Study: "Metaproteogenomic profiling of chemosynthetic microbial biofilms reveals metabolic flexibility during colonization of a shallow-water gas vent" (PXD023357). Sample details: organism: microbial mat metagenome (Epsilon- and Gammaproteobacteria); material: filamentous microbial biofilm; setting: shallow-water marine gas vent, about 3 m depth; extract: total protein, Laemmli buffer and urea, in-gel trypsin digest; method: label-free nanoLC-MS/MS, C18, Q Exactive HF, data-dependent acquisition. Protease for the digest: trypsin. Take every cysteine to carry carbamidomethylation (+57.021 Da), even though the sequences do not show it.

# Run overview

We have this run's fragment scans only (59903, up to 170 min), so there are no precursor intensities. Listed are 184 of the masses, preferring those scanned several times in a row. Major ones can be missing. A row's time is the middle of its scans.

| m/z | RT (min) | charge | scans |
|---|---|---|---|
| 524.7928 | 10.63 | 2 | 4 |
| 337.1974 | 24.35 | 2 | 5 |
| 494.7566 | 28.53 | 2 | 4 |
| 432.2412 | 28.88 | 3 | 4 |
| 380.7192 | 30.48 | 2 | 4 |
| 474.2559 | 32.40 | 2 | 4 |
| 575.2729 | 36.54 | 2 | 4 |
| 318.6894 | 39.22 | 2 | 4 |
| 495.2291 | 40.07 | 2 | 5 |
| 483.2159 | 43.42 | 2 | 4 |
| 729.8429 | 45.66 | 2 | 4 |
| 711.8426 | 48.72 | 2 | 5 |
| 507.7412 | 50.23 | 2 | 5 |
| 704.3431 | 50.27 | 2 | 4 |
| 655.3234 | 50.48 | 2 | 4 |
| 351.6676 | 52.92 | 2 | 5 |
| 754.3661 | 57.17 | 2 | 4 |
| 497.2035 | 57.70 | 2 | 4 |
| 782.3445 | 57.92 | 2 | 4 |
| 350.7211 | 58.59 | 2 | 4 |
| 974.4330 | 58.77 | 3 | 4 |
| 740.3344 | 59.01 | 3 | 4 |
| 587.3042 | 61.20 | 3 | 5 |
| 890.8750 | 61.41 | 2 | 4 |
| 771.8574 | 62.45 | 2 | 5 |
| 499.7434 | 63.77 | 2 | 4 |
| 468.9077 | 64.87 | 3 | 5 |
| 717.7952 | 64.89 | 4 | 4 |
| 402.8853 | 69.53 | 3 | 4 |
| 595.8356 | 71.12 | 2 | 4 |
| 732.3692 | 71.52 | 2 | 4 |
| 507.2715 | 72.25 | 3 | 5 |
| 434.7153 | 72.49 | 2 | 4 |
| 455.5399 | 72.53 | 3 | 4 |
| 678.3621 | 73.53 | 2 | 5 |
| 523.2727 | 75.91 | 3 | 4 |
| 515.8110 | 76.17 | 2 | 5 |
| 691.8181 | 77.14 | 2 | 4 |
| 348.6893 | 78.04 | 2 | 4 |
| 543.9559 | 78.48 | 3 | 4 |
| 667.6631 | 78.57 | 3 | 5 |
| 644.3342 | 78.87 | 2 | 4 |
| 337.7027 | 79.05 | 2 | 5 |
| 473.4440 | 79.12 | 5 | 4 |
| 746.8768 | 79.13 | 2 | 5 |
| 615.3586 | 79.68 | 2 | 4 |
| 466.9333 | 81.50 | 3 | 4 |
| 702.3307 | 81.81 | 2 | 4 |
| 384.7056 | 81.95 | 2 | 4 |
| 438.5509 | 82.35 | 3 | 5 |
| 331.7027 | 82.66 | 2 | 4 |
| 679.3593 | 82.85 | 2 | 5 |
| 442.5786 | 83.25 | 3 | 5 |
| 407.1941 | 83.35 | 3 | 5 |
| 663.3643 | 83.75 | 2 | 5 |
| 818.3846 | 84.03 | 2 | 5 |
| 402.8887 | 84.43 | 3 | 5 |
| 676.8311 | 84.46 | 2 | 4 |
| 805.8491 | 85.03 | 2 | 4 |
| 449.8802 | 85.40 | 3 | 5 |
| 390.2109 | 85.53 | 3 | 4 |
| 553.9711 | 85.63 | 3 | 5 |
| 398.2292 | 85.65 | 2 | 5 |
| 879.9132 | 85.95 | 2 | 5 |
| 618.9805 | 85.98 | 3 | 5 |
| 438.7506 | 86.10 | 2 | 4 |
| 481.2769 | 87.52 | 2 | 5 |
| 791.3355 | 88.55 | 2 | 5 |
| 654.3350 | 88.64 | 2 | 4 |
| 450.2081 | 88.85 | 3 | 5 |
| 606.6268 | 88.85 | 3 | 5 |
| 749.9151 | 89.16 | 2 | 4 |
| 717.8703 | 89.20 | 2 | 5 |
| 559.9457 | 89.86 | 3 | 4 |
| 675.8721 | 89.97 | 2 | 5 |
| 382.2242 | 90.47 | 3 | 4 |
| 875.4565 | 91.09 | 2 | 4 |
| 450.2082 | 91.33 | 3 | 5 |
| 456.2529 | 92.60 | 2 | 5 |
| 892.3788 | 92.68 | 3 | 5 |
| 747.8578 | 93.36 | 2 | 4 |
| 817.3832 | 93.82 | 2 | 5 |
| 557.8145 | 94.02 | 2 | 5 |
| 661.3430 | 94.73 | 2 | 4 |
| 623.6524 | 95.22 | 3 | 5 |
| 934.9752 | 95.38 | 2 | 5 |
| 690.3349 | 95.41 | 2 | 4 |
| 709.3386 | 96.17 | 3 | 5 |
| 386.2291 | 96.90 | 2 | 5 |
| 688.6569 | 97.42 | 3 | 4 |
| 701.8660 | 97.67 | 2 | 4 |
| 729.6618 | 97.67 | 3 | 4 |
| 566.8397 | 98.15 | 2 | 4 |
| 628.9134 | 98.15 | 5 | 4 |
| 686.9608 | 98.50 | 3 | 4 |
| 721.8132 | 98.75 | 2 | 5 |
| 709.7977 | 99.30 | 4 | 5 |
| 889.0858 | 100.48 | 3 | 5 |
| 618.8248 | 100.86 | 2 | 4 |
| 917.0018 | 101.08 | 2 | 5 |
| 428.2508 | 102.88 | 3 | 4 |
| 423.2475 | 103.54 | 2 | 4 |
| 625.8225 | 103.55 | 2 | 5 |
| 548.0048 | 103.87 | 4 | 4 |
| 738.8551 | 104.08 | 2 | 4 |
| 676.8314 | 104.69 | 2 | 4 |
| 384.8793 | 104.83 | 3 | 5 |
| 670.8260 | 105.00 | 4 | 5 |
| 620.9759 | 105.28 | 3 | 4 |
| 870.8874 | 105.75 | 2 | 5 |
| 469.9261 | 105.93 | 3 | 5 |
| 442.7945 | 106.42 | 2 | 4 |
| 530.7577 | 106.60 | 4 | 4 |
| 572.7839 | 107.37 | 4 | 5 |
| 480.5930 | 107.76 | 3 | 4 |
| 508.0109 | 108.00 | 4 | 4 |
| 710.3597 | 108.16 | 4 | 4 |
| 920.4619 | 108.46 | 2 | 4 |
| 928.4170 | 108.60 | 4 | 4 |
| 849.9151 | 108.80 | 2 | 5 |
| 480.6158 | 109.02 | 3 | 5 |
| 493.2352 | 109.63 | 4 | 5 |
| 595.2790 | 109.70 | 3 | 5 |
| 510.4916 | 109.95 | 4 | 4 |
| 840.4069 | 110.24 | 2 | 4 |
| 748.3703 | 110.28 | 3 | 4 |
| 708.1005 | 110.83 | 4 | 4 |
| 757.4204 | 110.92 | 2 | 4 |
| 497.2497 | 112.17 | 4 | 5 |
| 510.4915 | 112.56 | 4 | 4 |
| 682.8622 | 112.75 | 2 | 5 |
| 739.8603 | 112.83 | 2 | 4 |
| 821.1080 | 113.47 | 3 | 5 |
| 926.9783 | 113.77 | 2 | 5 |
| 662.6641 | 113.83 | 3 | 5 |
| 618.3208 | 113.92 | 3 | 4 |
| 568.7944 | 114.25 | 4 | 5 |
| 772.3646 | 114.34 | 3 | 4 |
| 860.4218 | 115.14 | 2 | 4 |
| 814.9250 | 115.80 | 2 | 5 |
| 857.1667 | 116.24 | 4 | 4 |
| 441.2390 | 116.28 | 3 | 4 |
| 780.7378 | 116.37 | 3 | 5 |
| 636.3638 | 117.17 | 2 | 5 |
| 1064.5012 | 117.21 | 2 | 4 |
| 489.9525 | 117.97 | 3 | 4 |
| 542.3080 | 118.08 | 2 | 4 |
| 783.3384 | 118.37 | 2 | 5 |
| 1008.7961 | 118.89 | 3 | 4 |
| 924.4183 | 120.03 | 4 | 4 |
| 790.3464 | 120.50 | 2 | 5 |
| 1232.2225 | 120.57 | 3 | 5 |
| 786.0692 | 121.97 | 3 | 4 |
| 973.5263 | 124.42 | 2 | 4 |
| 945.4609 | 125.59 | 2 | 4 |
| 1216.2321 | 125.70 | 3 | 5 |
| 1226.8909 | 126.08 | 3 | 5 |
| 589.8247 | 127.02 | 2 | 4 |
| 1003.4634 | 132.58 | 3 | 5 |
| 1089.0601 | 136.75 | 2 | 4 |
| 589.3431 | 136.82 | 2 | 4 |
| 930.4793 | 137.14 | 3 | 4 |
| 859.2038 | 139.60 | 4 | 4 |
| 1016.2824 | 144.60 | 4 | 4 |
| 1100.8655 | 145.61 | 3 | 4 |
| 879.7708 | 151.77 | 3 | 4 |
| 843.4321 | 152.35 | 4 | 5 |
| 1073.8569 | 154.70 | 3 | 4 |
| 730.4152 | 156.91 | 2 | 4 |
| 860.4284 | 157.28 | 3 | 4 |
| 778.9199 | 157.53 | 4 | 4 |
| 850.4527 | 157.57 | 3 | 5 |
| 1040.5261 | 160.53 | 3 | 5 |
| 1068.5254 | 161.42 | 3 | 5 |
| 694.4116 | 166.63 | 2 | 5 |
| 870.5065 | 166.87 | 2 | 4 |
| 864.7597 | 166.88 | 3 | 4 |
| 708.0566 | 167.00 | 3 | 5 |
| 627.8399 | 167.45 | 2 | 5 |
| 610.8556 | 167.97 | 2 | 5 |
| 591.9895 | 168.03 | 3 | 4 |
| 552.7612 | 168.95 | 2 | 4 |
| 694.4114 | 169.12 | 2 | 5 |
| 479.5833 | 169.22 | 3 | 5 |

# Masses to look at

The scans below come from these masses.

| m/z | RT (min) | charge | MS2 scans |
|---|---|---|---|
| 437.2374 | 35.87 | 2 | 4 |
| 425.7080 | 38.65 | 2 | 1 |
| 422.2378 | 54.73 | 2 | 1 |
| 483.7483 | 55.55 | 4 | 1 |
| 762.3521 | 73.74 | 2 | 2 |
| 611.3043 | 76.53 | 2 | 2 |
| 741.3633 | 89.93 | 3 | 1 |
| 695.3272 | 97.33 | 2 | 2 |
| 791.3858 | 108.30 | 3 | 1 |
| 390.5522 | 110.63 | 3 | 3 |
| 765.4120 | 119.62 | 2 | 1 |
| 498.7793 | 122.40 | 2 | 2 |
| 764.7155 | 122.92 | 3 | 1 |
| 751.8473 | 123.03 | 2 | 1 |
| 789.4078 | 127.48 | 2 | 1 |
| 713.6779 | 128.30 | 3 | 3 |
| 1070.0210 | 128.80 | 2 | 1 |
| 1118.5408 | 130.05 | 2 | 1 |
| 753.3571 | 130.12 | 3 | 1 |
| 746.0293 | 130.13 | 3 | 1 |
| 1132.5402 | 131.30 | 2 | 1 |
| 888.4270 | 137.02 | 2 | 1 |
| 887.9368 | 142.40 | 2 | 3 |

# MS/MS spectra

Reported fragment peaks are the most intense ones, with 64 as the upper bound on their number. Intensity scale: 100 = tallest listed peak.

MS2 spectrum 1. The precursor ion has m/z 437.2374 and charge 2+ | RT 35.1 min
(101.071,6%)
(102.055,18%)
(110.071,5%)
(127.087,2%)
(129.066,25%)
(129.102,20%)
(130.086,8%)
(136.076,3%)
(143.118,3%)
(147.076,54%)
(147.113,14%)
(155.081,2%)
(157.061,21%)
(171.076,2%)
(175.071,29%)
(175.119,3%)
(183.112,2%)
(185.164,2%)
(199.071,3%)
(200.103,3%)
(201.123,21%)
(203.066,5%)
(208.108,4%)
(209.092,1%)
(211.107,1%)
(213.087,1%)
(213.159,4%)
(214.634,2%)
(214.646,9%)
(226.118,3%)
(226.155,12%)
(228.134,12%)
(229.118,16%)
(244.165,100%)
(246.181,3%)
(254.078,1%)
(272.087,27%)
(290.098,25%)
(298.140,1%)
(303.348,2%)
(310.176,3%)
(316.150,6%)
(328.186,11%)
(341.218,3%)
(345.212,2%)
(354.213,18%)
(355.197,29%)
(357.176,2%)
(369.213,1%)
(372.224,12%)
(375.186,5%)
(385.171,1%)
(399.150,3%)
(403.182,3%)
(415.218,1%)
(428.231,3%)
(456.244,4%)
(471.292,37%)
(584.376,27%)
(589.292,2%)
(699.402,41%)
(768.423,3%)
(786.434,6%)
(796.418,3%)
Match: SSDIVQPK - very strong
Annotation: y2 (244.165); a2 (147.076); y6 (699.402); y4 (471.292); y3-NH3 (355.197); b2 (175.071); b3-H2O (272.087); y5 (584.376); b3 (290.098); DI-CO internal (201.123); b2-H2O (157.061); y1-H2O (129.102); y3-H2O (354.213); DI internal (229.118); y1 (147.113); y2-H2O (226.155); VQ internal (228.134); y3 (372.224); DIV internal (328.186); y1-NH3 (130.086); SDI internal (316.150); y7 (786.434); Imm-Q (101.071); SD internal (203.066); a4 (375.186); IV internal (213.159); DIVQ internal (456.244); IVQ internal (341.218); QP internal (226.118); y7-H2O (768.423); precursor-H2O 2+ (428.231); b4 (403.182); IV-CO internal (185.164); SDIV internal (415.218); SDI-H2O internal (298.140); b4-H2O (385.171)

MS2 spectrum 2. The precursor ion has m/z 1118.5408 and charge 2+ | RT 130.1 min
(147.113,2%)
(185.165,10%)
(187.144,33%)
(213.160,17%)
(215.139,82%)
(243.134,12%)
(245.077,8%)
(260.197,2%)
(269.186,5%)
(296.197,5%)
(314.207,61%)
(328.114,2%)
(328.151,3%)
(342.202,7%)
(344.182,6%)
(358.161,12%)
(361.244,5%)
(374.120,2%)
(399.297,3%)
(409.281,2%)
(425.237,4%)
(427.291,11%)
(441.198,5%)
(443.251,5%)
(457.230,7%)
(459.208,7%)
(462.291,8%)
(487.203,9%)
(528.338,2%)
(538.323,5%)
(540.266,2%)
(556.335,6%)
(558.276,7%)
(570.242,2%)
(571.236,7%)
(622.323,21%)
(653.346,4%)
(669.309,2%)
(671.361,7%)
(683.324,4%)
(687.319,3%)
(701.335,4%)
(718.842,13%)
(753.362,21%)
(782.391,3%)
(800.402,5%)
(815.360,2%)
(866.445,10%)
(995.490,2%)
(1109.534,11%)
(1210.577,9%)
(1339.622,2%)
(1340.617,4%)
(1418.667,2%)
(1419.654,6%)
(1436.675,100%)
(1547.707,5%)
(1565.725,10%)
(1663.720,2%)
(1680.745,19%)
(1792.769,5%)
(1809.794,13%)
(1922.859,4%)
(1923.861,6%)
Match: TLVLEDEPETNELMCTTLK - very strong
Annotation: y12 (1436.675); b2 (215.139); b3 (314.207); a2 (187.144); y5 (622.323); y6 (753.362); y14 (1680.745); LV internal (213.160); y15 (1809.794); y12 2+ (718.842); LED internal (358.161); LE internal (243.134); y9 (1109.534); b4 (427.291); y13 (1565.725); y7 (866.445); LV-CO internal (185.165); y10 (1210.577); LEDE internal (487.203); y4 (462.291); ED internal (245.077); VLED internal (457.230); PETNE internal (571.236); b6 (671.361); VLE internal (342.202); b5 (556.335); y12-NH3 (1419.654); y16 M+1 (1923.861); b7 (800.402); y13-H2O (1547.707); y3 (361.244); y15-NH3 (1792.769); b5-H2O (538.323); b3-H2O (296.197); y16 (1922.859); b6-H2O (653.346); PET internal (328.151); b7-H2O (782.391); a4 (399.297); y14-NH3 (1663.720); y12-H2O (1418.667); EDE internal (374.120); a5 (528.338); y2 (260.197); y8 (995.490); b4-H2O (409.281); y1 (147.113); y11 (1339.622)

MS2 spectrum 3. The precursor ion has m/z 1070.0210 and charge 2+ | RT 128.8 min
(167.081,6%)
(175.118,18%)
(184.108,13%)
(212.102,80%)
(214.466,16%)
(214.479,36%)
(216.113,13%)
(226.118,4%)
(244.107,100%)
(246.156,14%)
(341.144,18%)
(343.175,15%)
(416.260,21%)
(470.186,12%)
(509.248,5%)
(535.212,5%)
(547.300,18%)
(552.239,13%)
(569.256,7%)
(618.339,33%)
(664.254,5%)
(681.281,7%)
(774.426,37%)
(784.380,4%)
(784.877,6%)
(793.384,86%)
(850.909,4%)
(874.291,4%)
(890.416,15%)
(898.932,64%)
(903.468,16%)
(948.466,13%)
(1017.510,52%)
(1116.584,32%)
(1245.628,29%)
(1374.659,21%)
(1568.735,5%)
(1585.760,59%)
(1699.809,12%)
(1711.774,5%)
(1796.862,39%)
Match: unassigned

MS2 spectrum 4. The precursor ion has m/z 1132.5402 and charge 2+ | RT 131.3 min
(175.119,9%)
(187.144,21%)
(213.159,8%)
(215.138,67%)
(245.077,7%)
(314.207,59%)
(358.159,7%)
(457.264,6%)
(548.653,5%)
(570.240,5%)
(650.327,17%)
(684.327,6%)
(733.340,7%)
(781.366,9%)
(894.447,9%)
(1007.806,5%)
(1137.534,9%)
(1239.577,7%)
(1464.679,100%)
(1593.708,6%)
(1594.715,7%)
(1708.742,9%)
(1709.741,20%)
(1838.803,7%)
Match: TLVLEDEPETNELMCT[Formyl]TLK - weak; alternatively TLVLEDEPETNELMCTT[Formyl]LK - weak
Annotation under the best match: y12 (1464.679); b2 (215.138); b3 (314.207); a2 (187.144); y5 (650.327); y6 (781.366); y7 (894.447); y9 (1137.534); y14 (1708.742); LV internal (213.159); y13 M+1 (1594.715); ED internal (245.077); y11 2+ (684.327); y13 (1593.708)

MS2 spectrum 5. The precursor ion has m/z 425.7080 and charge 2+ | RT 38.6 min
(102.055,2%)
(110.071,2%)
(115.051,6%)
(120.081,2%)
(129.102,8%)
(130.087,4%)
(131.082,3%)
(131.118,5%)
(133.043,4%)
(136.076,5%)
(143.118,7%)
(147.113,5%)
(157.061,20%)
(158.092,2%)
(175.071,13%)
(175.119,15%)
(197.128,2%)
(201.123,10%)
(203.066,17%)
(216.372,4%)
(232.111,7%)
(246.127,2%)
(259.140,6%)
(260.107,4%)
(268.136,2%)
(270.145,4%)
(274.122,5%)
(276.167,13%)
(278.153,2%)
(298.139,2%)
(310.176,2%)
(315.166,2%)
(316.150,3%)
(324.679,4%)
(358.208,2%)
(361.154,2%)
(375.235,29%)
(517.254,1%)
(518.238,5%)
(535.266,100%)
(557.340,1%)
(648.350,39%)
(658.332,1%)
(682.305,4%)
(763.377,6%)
Match: SDICVTR - very strong
Annotation: y4 (535.266); y5 (648.350); y3 (375.235); b2 (203.066); y1 (175.119); a2 (175.071); y2 (276.167); VT internal (201.123); CV-CO internal (232.111); y6 (763.377); y2-NH3 (259.140); y4-NH3 (518.238); IC internal (274.122); y5 2+ (324.679); Imm-C(cam) (133.043); CV internal (260.107); b3 (316.150); b3-H2O (298.139); y4 2+ (268.136); y1-NH3 (158.092); y3-NH3 (358.208); CVT internal (361.154); IC-CO internal (246.127); y4-H2O (517.254)

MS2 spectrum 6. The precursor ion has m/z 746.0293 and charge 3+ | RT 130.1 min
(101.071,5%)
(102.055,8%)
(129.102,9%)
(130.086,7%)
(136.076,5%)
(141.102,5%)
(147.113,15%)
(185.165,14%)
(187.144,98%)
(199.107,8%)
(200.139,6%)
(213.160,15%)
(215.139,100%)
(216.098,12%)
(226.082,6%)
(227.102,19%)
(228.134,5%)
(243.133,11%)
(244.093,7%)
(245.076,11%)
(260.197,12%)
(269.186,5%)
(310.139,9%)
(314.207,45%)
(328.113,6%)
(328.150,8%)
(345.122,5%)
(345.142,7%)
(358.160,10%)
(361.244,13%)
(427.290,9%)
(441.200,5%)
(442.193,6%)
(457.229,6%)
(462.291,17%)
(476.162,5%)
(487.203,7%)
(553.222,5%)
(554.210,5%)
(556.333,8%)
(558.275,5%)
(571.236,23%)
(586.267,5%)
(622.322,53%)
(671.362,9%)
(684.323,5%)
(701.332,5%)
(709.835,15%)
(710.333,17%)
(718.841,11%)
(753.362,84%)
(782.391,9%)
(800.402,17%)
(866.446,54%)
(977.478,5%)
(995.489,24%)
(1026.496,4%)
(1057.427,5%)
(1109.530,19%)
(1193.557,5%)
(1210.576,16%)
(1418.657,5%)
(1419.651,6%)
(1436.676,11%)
Same neutral mass as scan 2, in a different charge state and at about the same time. Recurring here: scan 2's y5, y6, y7, y8, y9, y10, y12 and y12 2+.
Match: TLVLEDEPETNELMCTTLK - very strong
Annotation: b2 (215.139); a2 (187.144); y6 (753.362); y7 (866.446); y5 (622.322); b3 (314.207); y8 (995.489); PETNE internal (571.236); y9 (1109.530); EP internal (227.102); b7 (800.402); y4 (462.291); y12-NH3 2+ (710.333); y10 (1210.576); LV internal (213.160); y12-H2O 2+ (709.835); y1 (147.113); LV-CO internal (185.165); y3 (361.244); TN internal (216.098); y2 (260.197); ED internal (245.076); y12 (1436.676); LE internal (243.133); y12 2+ (718.841); LED internal (358.160); b7-H2O (782.391); b6 (671.362); PET-H2O internal (310.139); y1-H2O (129.102); b4 (427.290); EP-CO internal (199.107); Imm-E (102.055); PET internal (328.150); b5 (556.333); LEDE internal (487.203); y1-NH3 (130.086); NE internal (244.093); ETN internal (345.142); y12-NH3 (1419.651); PETN internal (442.193); NE-H2O internal (226.082); VLED internal (457.229); PETNEL internal (684.323); y8-H2O (977.478); y10-NH3 (1193.557); y12-H2O (1418.657); b9 (1026.496)

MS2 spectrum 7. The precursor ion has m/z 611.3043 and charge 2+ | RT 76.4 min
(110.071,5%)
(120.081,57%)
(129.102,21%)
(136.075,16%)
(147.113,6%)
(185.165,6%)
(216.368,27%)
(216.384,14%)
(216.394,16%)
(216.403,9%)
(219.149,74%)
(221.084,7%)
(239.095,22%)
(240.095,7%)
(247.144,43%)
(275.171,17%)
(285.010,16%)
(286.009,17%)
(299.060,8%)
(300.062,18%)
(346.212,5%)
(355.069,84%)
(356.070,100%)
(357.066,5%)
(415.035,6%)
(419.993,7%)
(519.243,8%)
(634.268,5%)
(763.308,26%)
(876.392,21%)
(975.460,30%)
Match: FVVLEDEDGAK - very strong
Annotation: a2 (219.149); Imm-F (120.081); b2 (247.144); y9 (975.460); y7 (763.308); y1-H2O (129.102); y8 (876.392); y3 (275.171); y5 (519.243); y1 (147.113); y6 (634.268); b3 (346.212)

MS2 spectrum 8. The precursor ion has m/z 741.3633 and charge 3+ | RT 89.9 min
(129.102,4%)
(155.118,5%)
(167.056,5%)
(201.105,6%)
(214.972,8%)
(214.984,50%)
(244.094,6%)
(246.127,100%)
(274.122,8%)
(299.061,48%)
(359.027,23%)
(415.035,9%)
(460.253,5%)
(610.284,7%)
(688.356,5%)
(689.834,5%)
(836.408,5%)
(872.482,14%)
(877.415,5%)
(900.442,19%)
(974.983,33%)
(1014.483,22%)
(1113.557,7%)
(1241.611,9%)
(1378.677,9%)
Match: CIPVCTIHQVNPDEVTSPR - strong
Annotation: a2 (246.127); y17 2+ (974.983); y9 (1014.483); y8 (900.442); y12 (1378.677); y11 (1241.611); b2 (274.122); y10 (1113.557); y4 (460.253); y6 (688.356); y12 2+ (689.834)

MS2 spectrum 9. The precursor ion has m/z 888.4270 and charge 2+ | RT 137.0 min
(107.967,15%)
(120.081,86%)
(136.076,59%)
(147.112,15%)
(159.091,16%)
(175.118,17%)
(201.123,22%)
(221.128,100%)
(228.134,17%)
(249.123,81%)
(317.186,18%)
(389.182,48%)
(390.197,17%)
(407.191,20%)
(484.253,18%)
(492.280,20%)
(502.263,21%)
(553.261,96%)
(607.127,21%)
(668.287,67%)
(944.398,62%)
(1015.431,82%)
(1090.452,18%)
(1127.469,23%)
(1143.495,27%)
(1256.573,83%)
Match: TFTGIIQAFEN[Deamidated]YQDK - very strong
Annotation: a2 (221.128); y4 (553.261); Imm-F (120.081); y10 (1256.573); y8 (1015.431); b2 (249.123); y5 (668.287); y7 (944.398); Imm-Y (136.076); b4-H2O (389.182); y9 (1143.495); b5-H2O (502.263); b4 (407.191); y3 (390.197); y1 (147.112)

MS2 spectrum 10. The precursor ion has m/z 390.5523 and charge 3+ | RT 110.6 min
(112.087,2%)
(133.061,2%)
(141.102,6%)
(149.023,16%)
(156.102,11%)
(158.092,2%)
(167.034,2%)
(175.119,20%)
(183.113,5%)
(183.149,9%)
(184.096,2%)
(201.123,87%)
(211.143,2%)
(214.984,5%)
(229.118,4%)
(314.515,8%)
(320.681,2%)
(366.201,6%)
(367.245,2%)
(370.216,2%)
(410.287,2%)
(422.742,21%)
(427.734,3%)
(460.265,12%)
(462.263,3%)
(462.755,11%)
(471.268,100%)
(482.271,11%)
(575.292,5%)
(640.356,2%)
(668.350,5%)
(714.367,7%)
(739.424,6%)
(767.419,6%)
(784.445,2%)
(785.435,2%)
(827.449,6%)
Match: DIPIRDWVR - very strong
Annotation: y7 2+ (471.268); a2 (201.123); y6 2+ (422.742); y1 (175.119); y3 (460.265); y7-NH3 2+ (462.755); PIRD internal (482.271); IP-CO internal (183.149); y7 3+ (314.515); y5-NH3 (714.367); y6-NH3 (827.449); y5 2+ (366.201); PIRDWV internal (767.419); PIRDW internal (668.350); y4 (575.292); b2 (229.118); y7-H2O 2+ (462.263); PIR internal (367.245); y1-NH3 (158.092); IP internal (211.143); Imm-R-NH3 (112.087)

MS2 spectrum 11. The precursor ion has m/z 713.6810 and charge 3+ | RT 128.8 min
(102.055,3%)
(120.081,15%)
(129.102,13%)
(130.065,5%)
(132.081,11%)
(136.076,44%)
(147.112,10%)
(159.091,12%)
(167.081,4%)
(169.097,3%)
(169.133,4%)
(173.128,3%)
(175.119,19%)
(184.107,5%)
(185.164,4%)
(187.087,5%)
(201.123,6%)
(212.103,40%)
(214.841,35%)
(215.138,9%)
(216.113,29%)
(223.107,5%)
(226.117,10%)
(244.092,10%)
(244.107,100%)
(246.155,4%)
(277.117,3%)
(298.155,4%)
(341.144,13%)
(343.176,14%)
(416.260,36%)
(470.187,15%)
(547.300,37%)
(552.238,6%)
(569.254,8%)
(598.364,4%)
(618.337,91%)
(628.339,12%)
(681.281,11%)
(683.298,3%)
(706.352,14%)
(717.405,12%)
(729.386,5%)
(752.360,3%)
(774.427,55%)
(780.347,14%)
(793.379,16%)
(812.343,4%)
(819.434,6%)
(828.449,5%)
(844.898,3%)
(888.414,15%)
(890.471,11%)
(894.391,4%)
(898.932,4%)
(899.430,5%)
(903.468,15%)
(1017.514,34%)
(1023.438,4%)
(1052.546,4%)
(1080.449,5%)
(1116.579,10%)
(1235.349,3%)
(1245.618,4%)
Match: unassigned

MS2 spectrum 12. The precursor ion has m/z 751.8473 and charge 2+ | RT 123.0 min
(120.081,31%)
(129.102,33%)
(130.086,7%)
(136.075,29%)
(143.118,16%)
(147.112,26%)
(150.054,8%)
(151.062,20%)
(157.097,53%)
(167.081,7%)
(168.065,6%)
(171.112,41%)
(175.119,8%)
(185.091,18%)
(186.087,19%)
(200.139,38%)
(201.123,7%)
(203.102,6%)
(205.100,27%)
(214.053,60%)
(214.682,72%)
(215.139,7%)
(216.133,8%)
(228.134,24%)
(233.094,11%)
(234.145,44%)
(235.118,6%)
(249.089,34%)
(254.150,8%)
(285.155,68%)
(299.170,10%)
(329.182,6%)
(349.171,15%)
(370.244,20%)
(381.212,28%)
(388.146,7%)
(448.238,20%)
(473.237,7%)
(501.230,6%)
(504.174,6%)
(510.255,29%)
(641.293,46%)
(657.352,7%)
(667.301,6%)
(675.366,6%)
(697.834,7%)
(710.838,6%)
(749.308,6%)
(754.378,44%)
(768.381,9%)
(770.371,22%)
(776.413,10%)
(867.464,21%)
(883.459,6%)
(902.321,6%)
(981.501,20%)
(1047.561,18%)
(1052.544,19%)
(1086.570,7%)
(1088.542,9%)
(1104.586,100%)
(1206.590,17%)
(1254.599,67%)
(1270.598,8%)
Match: unassigned

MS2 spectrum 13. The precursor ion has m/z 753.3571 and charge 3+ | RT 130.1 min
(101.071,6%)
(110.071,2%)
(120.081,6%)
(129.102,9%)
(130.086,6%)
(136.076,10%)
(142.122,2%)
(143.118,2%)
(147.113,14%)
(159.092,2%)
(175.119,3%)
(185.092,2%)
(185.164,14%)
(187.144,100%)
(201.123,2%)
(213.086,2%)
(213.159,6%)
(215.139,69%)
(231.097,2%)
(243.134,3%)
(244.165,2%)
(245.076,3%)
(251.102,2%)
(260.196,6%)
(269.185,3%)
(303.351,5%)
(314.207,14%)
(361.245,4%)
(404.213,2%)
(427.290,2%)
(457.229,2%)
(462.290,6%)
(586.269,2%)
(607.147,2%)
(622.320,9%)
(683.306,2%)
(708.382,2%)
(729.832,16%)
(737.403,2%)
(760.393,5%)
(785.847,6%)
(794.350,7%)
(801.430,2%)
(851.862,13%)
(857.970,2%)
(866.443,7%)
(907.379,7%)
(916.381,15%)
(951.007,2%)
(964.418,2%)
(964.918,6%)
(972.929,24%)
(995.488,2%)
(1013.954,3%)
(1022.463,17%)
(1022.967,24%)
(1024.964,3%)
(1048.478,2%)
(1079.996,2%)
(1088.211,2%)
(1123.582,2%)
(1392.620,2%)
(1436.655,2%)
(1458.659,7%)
Compared with scan 2, the neutral mass is about 21.98 Da heavier. Shared peaks include that scan's b4, y1, y2, y3, y4, y5, y7 and y8. Shifted by that mass, divided by the ion's charge: that scan's y12 to 1458.659, y12 2+ to 729.832.
Match: TLVLEDEPETNELMCTTLK and a sodium ion in place of a proton (+21.982 Da), position not fixed by the fragments - strong
Annotation: a2 (187.144); b2 (215.139); y16 2+ (972.929); y17 2+ M+1 (1022.967); y17 2+ (1022.463); y12 2+ (729.832); y15 2+ (916.381); b3 (314.207); LV-CO internal (185.164); y1 (147.113); y14 2+ (851.862); y1-H2O (129.102); y5 (622.320); y15-H2O 2+ (907.379); y13 2+ (794.350); y12 (1458.659); y7 (866.443); LV internal (213.159); y1-NH3 (130.086); y2 (260.196); y13-NH3 2+ (785.847); y4 (462.290); y3 (361.245); LE internal (243.134); y17-NH3 2+ (1013.954); ED internal (245.076); b9 (1048.478); b12 (1392.620); y8 (995.488); VLED internal (457.229); y16-NH3 2+ (964.418); b4 (427.290)

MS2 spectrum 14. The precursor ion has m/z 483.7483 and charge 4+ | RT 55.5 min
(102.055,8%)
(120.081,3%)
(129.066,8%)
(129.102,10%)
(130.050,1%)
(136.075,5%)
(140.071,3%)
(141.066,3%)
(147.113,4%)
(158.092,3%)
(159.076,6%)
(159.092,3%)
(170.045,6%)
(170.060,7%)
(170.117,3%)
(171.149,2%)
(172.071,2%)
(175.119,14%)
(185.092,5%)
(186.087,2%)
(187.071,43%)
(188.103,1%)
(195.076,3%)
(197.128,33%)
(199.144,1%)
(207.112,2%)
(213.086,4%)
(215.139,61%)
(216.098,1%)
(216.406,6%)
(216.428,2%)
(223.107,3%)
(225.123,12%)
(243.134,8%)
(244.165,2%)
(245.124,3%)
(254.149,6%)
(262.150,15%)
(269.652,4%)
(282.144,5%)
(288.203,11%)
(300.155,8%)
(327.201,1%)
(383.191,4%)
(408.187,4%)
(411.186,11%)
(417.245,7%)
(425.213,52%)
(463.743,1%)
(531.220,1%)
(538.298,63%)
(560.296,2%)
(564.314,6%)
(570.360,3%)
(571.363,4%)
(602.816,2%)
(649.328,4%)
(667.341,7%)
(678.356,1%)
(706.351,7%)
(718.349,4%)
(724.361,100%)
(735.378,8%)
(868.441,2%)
Match: no peptide assigned

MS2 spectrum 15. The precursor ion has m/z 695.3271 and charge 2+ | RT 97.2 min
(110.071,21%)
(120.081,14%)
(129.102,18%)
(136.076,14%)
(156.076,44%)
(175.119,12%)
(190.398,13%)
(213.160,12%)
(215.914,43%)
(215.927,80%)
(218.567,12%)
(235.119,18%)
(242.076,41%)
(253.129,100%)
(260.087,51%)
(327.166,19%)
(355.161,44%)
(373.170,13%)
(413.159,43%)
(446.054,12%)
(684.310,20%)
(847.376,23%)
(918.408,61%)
Match: DGSIVAYSAICPH - very strong
Annotation: y2 (253.129); y8 (918.408); b3 (260.087); b4-H2O (355.161); y1 (156.076); y3 (413.159); b3-H2O (242.076); y7 (847.376); Imm-H (110.071); y6 (684.310); y2-H2O (235.119); Imm-Y (136.076); b4 (373.170); IV internal (213.160)

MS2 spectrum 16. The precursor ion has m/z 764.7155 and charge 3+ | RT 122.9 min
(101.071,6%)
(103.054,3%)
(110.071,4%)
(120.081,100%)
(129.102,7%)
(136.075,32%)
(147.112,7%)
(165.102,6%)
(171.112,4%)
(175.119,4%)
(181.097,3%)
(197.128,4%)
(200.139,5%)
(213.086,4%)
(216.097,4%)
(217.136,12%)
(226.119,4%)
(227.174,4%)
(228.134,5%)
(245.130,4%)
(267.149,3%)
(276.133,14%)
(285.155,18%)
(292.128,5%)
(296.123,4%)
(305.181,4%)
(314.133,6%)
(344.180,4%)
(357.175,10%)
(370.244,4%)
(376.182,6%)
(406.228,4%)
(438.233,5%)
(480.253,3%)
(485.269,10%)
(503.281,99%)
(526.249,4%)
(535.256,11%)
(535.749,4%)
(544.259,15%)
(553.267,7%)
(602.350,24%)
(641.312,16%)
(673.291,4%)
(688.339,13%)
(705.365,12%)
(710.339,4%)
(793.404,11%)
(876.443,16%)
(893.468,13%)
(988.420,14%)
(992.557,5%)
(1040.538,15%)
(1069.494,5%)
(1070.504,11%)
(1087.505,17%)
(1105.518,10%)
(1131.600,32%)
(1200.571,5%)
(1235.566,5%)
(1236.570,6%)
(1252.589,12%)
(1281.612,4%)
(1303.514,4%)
Match: QLTHPQPDTSFFQYVPTGTK - very strong
Annotation: Imm-F (120.081); y5 (503.281); Imm-Y (136.075); y6 (602.350); b10-H2O (1087.505); y8-NH3 (876.443); y9 (1040.538); b10-H2O 2+ (544.259); FQ internal (276.133); y12 2+ (688.339); y8 (893.468); b6 (705.365); b11 (1252.589); y5-H2O (485.269); PTGT internal (357.175); b10 (1105.518); y1-H2O (129.102); y1 (147.112); b10 2+ (553.267); b11-NH3 M+1 (1236.570); PDT internal (314.133); a1 (101.071); b11-NH3 (1235.566); y8-H2O 2+ (438.233); QY internal (292.128); y3 (305.181); VP internal (197.128); PD internal (213.086); Imm-H (110.071); PDT-H2O internal (296.123); y4 (406.228); PQ internal (226.119); b6-H2O 2+ (344.180); b4 (480.253)

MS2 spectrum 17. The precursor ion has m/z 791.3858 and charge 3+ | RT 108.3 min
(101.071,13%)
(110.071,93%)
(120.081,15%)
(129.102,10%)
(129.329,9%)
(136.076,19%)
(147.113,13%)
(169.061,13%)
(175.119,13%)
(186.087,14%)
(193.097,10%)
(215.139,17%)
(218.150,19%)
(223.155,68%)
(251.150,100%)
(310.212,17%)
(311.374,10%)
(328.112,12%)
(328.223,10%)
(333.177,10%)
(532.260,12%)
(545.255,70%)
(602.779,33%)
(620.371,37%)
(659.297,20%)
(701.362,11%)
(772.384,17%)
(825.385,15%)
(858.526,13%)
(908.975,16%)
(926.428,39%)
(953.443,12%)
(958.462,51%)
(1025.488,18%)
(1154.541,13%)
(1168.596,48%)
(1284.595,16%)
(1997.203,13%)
Match: HLMEISQNHNPIWINTQ[Ammonia-loss]DAK - weak; alternatively HLMEISQNHNPIWIN[Ammonia-loss]TQDAK - very weak
Annotation under the best match: b2 (251.150); Imm-H (110.071); y5 (545.255); a2 (223.155); y8 (958.462); y10 (1168.596); b10 2+ (602.779); y6 (659.297); y2 (218.150); y7 (772.384); y1 (147.113); Imm-Q (101.071); TQ[Ammonia-loss]D internal (328.112); b8 (953.443); y3 (333.177); y1-H2O (129.102)

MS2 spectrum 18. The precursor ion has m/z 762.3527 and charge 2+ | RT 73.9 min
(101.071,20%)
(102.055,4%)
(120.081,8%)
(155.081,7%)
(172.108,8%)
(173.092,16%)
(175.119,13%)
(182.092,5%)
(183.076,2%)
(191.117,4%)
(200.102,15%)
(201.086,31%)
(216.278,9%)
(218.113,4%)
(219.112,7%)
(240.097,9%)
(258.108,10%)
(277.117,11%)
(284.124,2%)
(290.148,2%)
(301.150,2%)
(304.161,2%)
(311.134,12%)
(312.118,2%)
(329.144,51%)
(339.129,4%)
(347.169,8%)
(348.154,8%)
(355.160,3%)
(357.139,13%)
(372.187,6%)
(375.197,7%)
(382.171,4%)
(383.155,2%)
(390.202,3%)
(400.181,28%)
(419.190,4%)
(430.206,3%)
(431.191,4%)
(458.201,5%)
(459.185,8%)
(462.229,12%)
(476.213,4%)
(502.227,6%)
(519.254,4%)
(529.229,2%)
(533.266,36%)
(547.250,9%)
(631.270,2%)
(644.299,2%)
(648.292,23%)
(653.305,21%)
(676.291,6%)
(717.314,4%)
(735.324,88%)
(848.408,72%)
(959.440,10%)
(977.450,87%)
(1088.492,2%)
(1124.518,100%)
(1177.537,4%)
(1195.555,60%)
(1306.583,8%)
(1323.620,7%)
Match: AEQAFELSDASAER - very strong
Annotation: y10 (1124.518); y7 (735.324); y9 (977.450); y8 (848.408); y11 (1195.555); b3 (329.144); y5 (533.266); b2 (201.086); b4 (400.181); y6 (648.292); y12-H2O 2+ (653.305); Imm-Q (101.071); a2 (173.092); QA internal (200.102); y1 (175.119); b3-H2O (311.134); y4 (462.229); FE internal (277.117); y9-H2O (959.440); EQ internal (258.108); EQ-H2O internal (240.097); b5 (547.250); AFE internal (348.154); Imm-F (120.081); y12-NH3 (1306.583); QAF internal (347.169); QA-CO internal (172.108); y12 (1323.620); AF internal (219.112); y3 (375.197); a4 (372.187); b6 (676.291); b4-H2O (382.171); EQAF internal (476.213); Imm-E (102.055); y11-H2O (1177.537); y7-H2O (717.314); a5 (519.254); AF-CO internal (191.117); FEL internal (390.202); y2 (304.161); a3 (301.150); b4-NH3 (383.155); b3-NH3 (312.118); b2-H2O (183.076); y6-NH3 (631.270)

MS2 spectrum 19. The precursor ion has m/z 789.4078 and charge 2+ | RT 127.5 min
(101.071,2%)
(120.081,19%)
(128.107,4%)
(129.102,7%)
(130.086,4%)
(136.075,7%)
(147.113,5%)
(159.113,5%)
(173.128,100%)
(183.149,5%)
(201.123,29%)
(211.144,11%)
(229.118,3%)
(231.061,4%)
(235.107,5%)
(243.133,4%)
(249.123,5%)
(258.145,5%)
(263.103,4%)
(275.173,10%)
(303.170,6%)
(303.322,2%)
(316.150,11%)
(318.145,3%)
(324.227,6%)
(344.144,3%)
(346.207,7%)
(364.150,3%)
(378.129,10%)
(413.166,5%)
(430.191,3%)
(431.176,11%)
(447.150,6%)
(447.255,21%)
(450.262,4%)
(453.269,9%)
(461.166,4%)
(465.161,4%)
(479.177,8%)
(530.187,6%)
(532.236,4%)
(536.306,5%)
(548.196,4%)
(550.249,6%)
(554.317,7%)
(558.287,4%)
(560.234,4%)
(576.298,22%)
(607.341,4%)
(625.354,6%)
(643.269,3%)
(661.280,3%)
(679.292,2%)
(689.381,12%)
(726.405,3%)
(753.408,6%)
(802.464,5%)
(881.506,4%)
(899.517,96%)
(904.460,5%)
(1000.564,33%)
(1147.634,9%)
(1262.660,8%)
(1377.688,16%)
Match: SIDDFTPLIETAQK - very strong
Annotation: a2 (173.128); y8 (899.517); y9 (1000.564); b2 (201.123); y5 (576.298); y4 (447.255); Imm-F (120.081); y12 (1377.688); y6 (689.381); b4 (431.176); b3 (316.150); PL internal (211.144); y2 (275.173); DDF internal (378.129); PLIE internal (453.269); y10 (1147.634); y11 (1262.660); DDFT internal (479.177); y3 (346.207); PLIET internal (554.317); y1-H2O (129.102); PLI internal (324.227); PLIETA internal (625.354); y2-NH3 (258.145); PL-CO internal (183.149); y1 (147.113); FT internal (249.123); y7 (802.464); DF-CO internal (235.107); b4-H2O (413.166); y5-H2O (558.287); DF internal (263.103); b5-H2O (560.234); y1-NH3 (130.086); DD internal (231.061); y8-H2O (881.506); IE internal (243.133); y8 2+ (450.262); DFT internal (364.150); ID internal (229.118); b6-H2O (661.280); IDD internal (344.144); ETAQ internal (430.191); Imm-Q (101.071); b6 (679.292)

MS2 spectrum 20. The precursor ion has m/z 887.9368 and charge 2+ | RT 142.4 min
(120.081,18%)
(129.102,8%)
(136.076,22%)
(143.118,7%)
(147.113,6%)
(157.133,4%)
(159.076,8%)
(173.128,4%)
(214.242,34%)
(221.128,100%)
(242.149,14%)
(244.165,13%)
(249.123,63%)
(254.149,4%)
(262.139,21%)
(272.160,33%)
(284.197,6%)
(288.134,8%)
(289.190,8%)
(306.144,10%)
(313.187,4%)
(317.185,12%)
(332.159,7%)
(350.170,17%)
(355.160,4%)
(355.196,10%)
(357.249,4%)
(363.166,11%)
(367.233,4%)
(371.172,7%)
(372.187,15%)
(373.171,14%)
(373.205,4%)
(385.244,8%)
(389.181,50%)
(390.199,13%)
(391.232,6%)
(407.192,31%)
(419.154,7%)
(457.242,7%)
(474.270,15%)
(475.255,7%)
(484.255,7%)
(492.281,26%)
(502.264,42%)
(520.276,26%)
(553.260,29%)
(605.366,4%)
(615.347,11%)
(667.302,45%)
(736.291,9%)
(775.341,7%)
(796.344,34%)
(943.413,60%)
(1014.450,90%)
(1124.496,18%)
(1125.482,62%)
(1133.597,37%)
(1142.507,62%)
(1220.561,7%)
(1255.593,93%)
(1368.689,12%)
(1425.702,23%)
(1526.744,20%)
Compared with scan 9, this peptide measures about 0.98 Da lighter. The peaks in common include scan 9's b2, b4, y1, y3 and y4. Shifted by that mass: scan 9's y5 to 667.302, y7 to 943.413, y8 to 1014.450, y9 to 1142.507, y10 to 1255.593.
Match: TFTGIIQAFENYQDK - very strong
Annotation: a2 (221.128); y10 (1255.593); y8 (1014.450); b2 (249.123); y9 (1142.507); y9-NH3 (1125.482); y7 (943.413); b4-H2O (389.181); y5 (667.302); b5-H2O (502.264); y6 (796.344); TGI internal (272.160); b4 (407.192); y4 (553.260); a5 (492.281); b5 (520.276); y12 (1425.702); Imm-Y (136.076); y2 (262.139); y13 (1526.744); Imm-F (120.081); y9-H2O (1124.496); b3 (350.170); y3-H2O (372.187); IQ internal (242.149); y3-NH3 (373.171); y3 (390.199); b6-H2O (615.347); FTG internal (306.144); y1-H2O (129.102); FTG-H2O internal (288.134); TGII internal (385.244); TG internal (159.076); b3-H2O (332.159); y1 (147.113); GII internal (284.197); TGI-H2O internal (254.149); IQA internal (313.187)

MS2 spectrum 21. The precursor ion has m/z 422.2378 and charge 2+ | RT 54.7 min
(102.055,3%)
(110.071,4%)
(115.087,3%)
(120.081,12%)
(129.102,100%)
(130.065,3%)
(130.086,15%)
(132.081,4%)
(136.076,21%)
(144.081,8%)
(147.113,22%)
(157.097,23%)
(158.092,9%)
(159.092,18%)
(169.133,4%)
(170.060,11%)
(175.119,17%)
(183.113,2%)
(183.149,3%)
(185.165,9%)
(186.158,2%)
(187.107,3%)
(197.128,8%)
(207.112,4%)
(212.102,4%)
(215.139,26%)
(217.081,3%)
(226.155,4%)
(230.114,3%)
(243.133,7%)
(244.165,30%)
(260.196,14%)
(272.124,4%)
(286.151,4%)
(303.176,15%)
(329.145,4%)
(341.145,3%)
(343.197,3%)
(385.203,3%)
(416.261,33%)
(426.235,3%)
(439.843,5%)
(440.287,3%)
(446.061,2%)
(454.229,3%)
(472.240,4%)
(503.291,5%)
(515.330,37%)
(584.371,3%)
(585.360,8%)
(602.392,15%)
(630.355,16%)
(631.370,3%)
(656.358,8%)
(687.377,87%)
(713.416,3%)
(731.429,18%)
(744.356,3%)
Match: GVGDVLAGR - strong
Annotation: a2 (129.102); y7 (687.377); y5 (515.330); y4 (416.261); b2 (157.097); y1 (175.119); y6 (630.355); y3 (303.176); y1-NH3 (158.092); y3-NH3 (286.151); VGD internal (272.124); b4 (329.145)

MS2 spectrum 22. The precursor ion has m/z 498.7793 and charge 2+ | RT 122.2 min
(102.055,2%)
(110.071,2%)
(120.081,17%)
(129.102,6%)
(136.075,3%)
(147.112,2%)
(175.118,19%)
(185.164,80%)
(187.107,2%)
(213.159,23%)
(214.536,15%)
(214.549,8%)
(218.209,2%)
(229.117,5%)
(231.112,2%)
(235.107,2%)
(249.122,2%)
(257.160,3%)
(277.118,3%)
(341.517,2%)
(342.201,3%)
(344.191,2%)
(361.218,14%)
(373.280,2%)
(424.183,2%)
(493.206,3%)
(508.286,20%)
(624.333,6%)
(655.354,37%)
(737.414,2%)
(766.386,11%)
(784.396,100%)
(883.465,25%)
Match: IVEFFSVR - very strong
Annotation: y6 (784.396); a2 (185.164); y5 (655.354); y7 (883.465); b2 (213.159); y4 (508.286); y1 (175.118); Imm-F (120.081); y3 (361.218); y6-H2O (766.386); VE internal (229.117); b3 (342.201); EF internal (277.118); y2-NH3 (257.160); y3-NH3 (344.191); SV internal (187.107); EF-CO internal (249.122); FS internal (235.107); EFF internal (424.183); Imm-E (102.055)

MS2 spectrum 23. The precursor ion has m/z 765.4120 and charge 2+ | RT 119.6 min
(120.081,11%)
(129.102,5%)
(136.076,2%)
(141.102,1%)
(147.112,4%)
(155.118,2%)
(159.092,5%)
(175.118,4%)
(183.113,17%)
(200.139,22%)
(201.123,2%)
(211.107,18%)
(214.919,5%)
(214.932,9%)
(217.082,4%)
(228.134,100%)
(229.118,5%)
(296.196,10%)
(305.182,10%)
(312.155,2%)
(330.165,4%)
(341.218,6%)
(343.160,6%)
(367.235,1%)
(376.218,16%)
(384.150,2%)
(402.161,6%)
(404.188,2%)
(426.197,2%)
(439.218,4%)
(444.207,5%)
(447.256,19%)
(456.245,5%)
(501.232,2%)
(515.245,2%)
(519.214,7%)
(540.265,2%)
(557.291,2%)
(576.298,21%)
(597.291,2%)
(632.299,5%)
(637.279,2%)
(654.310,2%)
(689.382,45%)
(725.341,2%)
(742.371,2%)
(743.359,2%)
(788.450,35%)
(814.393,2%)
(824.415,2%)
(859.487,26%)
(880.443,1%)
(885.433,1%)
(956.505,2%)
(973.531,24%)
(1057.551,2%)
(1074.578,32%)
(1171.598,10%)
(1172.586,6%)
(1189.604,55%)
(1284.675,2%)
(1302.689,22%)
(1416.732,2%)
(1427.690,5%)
Match: LNIDTNAVLEAAGTK - very strong
Annotation: b2 (228.134); y12 (1189.604); y7 (689.382); y8 (788.450); y11 (1074.578); y9 (859.487); y10 (973.531); a2 (200.139); y13 (1302.689); y6 (576.298); y5 (447.256); b2-NH3 (211.107); y4 (376.218); y3 (305.182); y12-H2O (1171.598); DTNA internal (402.161); NID internal (343.160); y12-NH3 (1172.586); b3 (341.218); b4 (456.245); ID internal (229.118); y1-H2O (129.102); NIDT internal (444.207); IDT internal (330.165); y1 (147.112); DT internal (217.082); b4-NH3 (439.218); b6-NH3 (654.310); b7 (742.371); b5 (557.291); y11-NH3 (1057.551); b5-NH3 (540.265); y13-H2O (1284.675); ID-CO internal (201.123); b7-NH3 (725.341); y10-NH3 (956.505); y14 (1416.732); b8-NH3 (824.415); IDT-H2O internal (312.155)

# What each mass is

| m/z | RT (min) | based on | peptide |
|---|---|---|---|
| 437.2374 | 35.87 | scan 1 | SSDIVQPK |
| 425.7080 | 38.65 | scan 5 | SDICVTR |
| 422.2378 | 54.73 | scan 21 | GVGDVLAGR |
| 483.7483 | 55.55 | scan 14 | unknown |
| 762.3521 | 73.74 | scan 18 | AEQAFELSDASAER |
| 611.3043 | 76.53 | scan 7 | FVVLEDEDGAK |
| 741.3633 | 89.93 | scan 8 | CIPVCTIHQVNPDEVTSPR |
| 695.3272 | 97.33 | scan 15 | DGSIVAYSAICPH |
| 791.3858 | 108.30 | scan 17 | HLMEISQNHNPIWINTQ[Ammonia-loss]DAK (uncertain) |
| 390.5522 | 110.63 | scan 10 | DIPIRDWVR |
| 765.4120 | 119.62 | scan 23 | LNIDTNAVLEAAGTK |
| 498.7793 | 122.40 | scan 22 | IVEFFSVR |
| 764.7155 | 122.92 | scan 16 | QLTHPQPDTSFFQYVPTGTK |
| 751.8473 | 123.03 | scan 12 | unknown |
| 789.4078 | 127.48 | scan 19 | SIDDFTPLIETAQK |
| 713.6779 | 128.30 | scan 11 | unknown |
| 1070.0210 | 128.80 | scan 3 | unknown |
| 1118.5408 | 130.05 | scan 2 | TLVLEDEPETNELMCTTLK |
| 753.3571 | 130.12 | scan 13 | TLVLEDEPETNELMCTTLK with a sodium ion in place of a proton (+21.982 Da) (unlocalised) |
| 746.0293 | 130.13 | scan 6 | TLVLEDEPETNELMCTTLK |
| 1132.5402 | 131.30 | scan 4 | TLVLEDEPETNELMCT[Formyl]TLK (site uncertain) |
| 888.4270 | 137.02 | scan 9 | TFTGIIQAFEN[Deamidated]YQDK |
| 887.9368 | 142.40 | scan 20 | TFTGIIQAFENYQDK |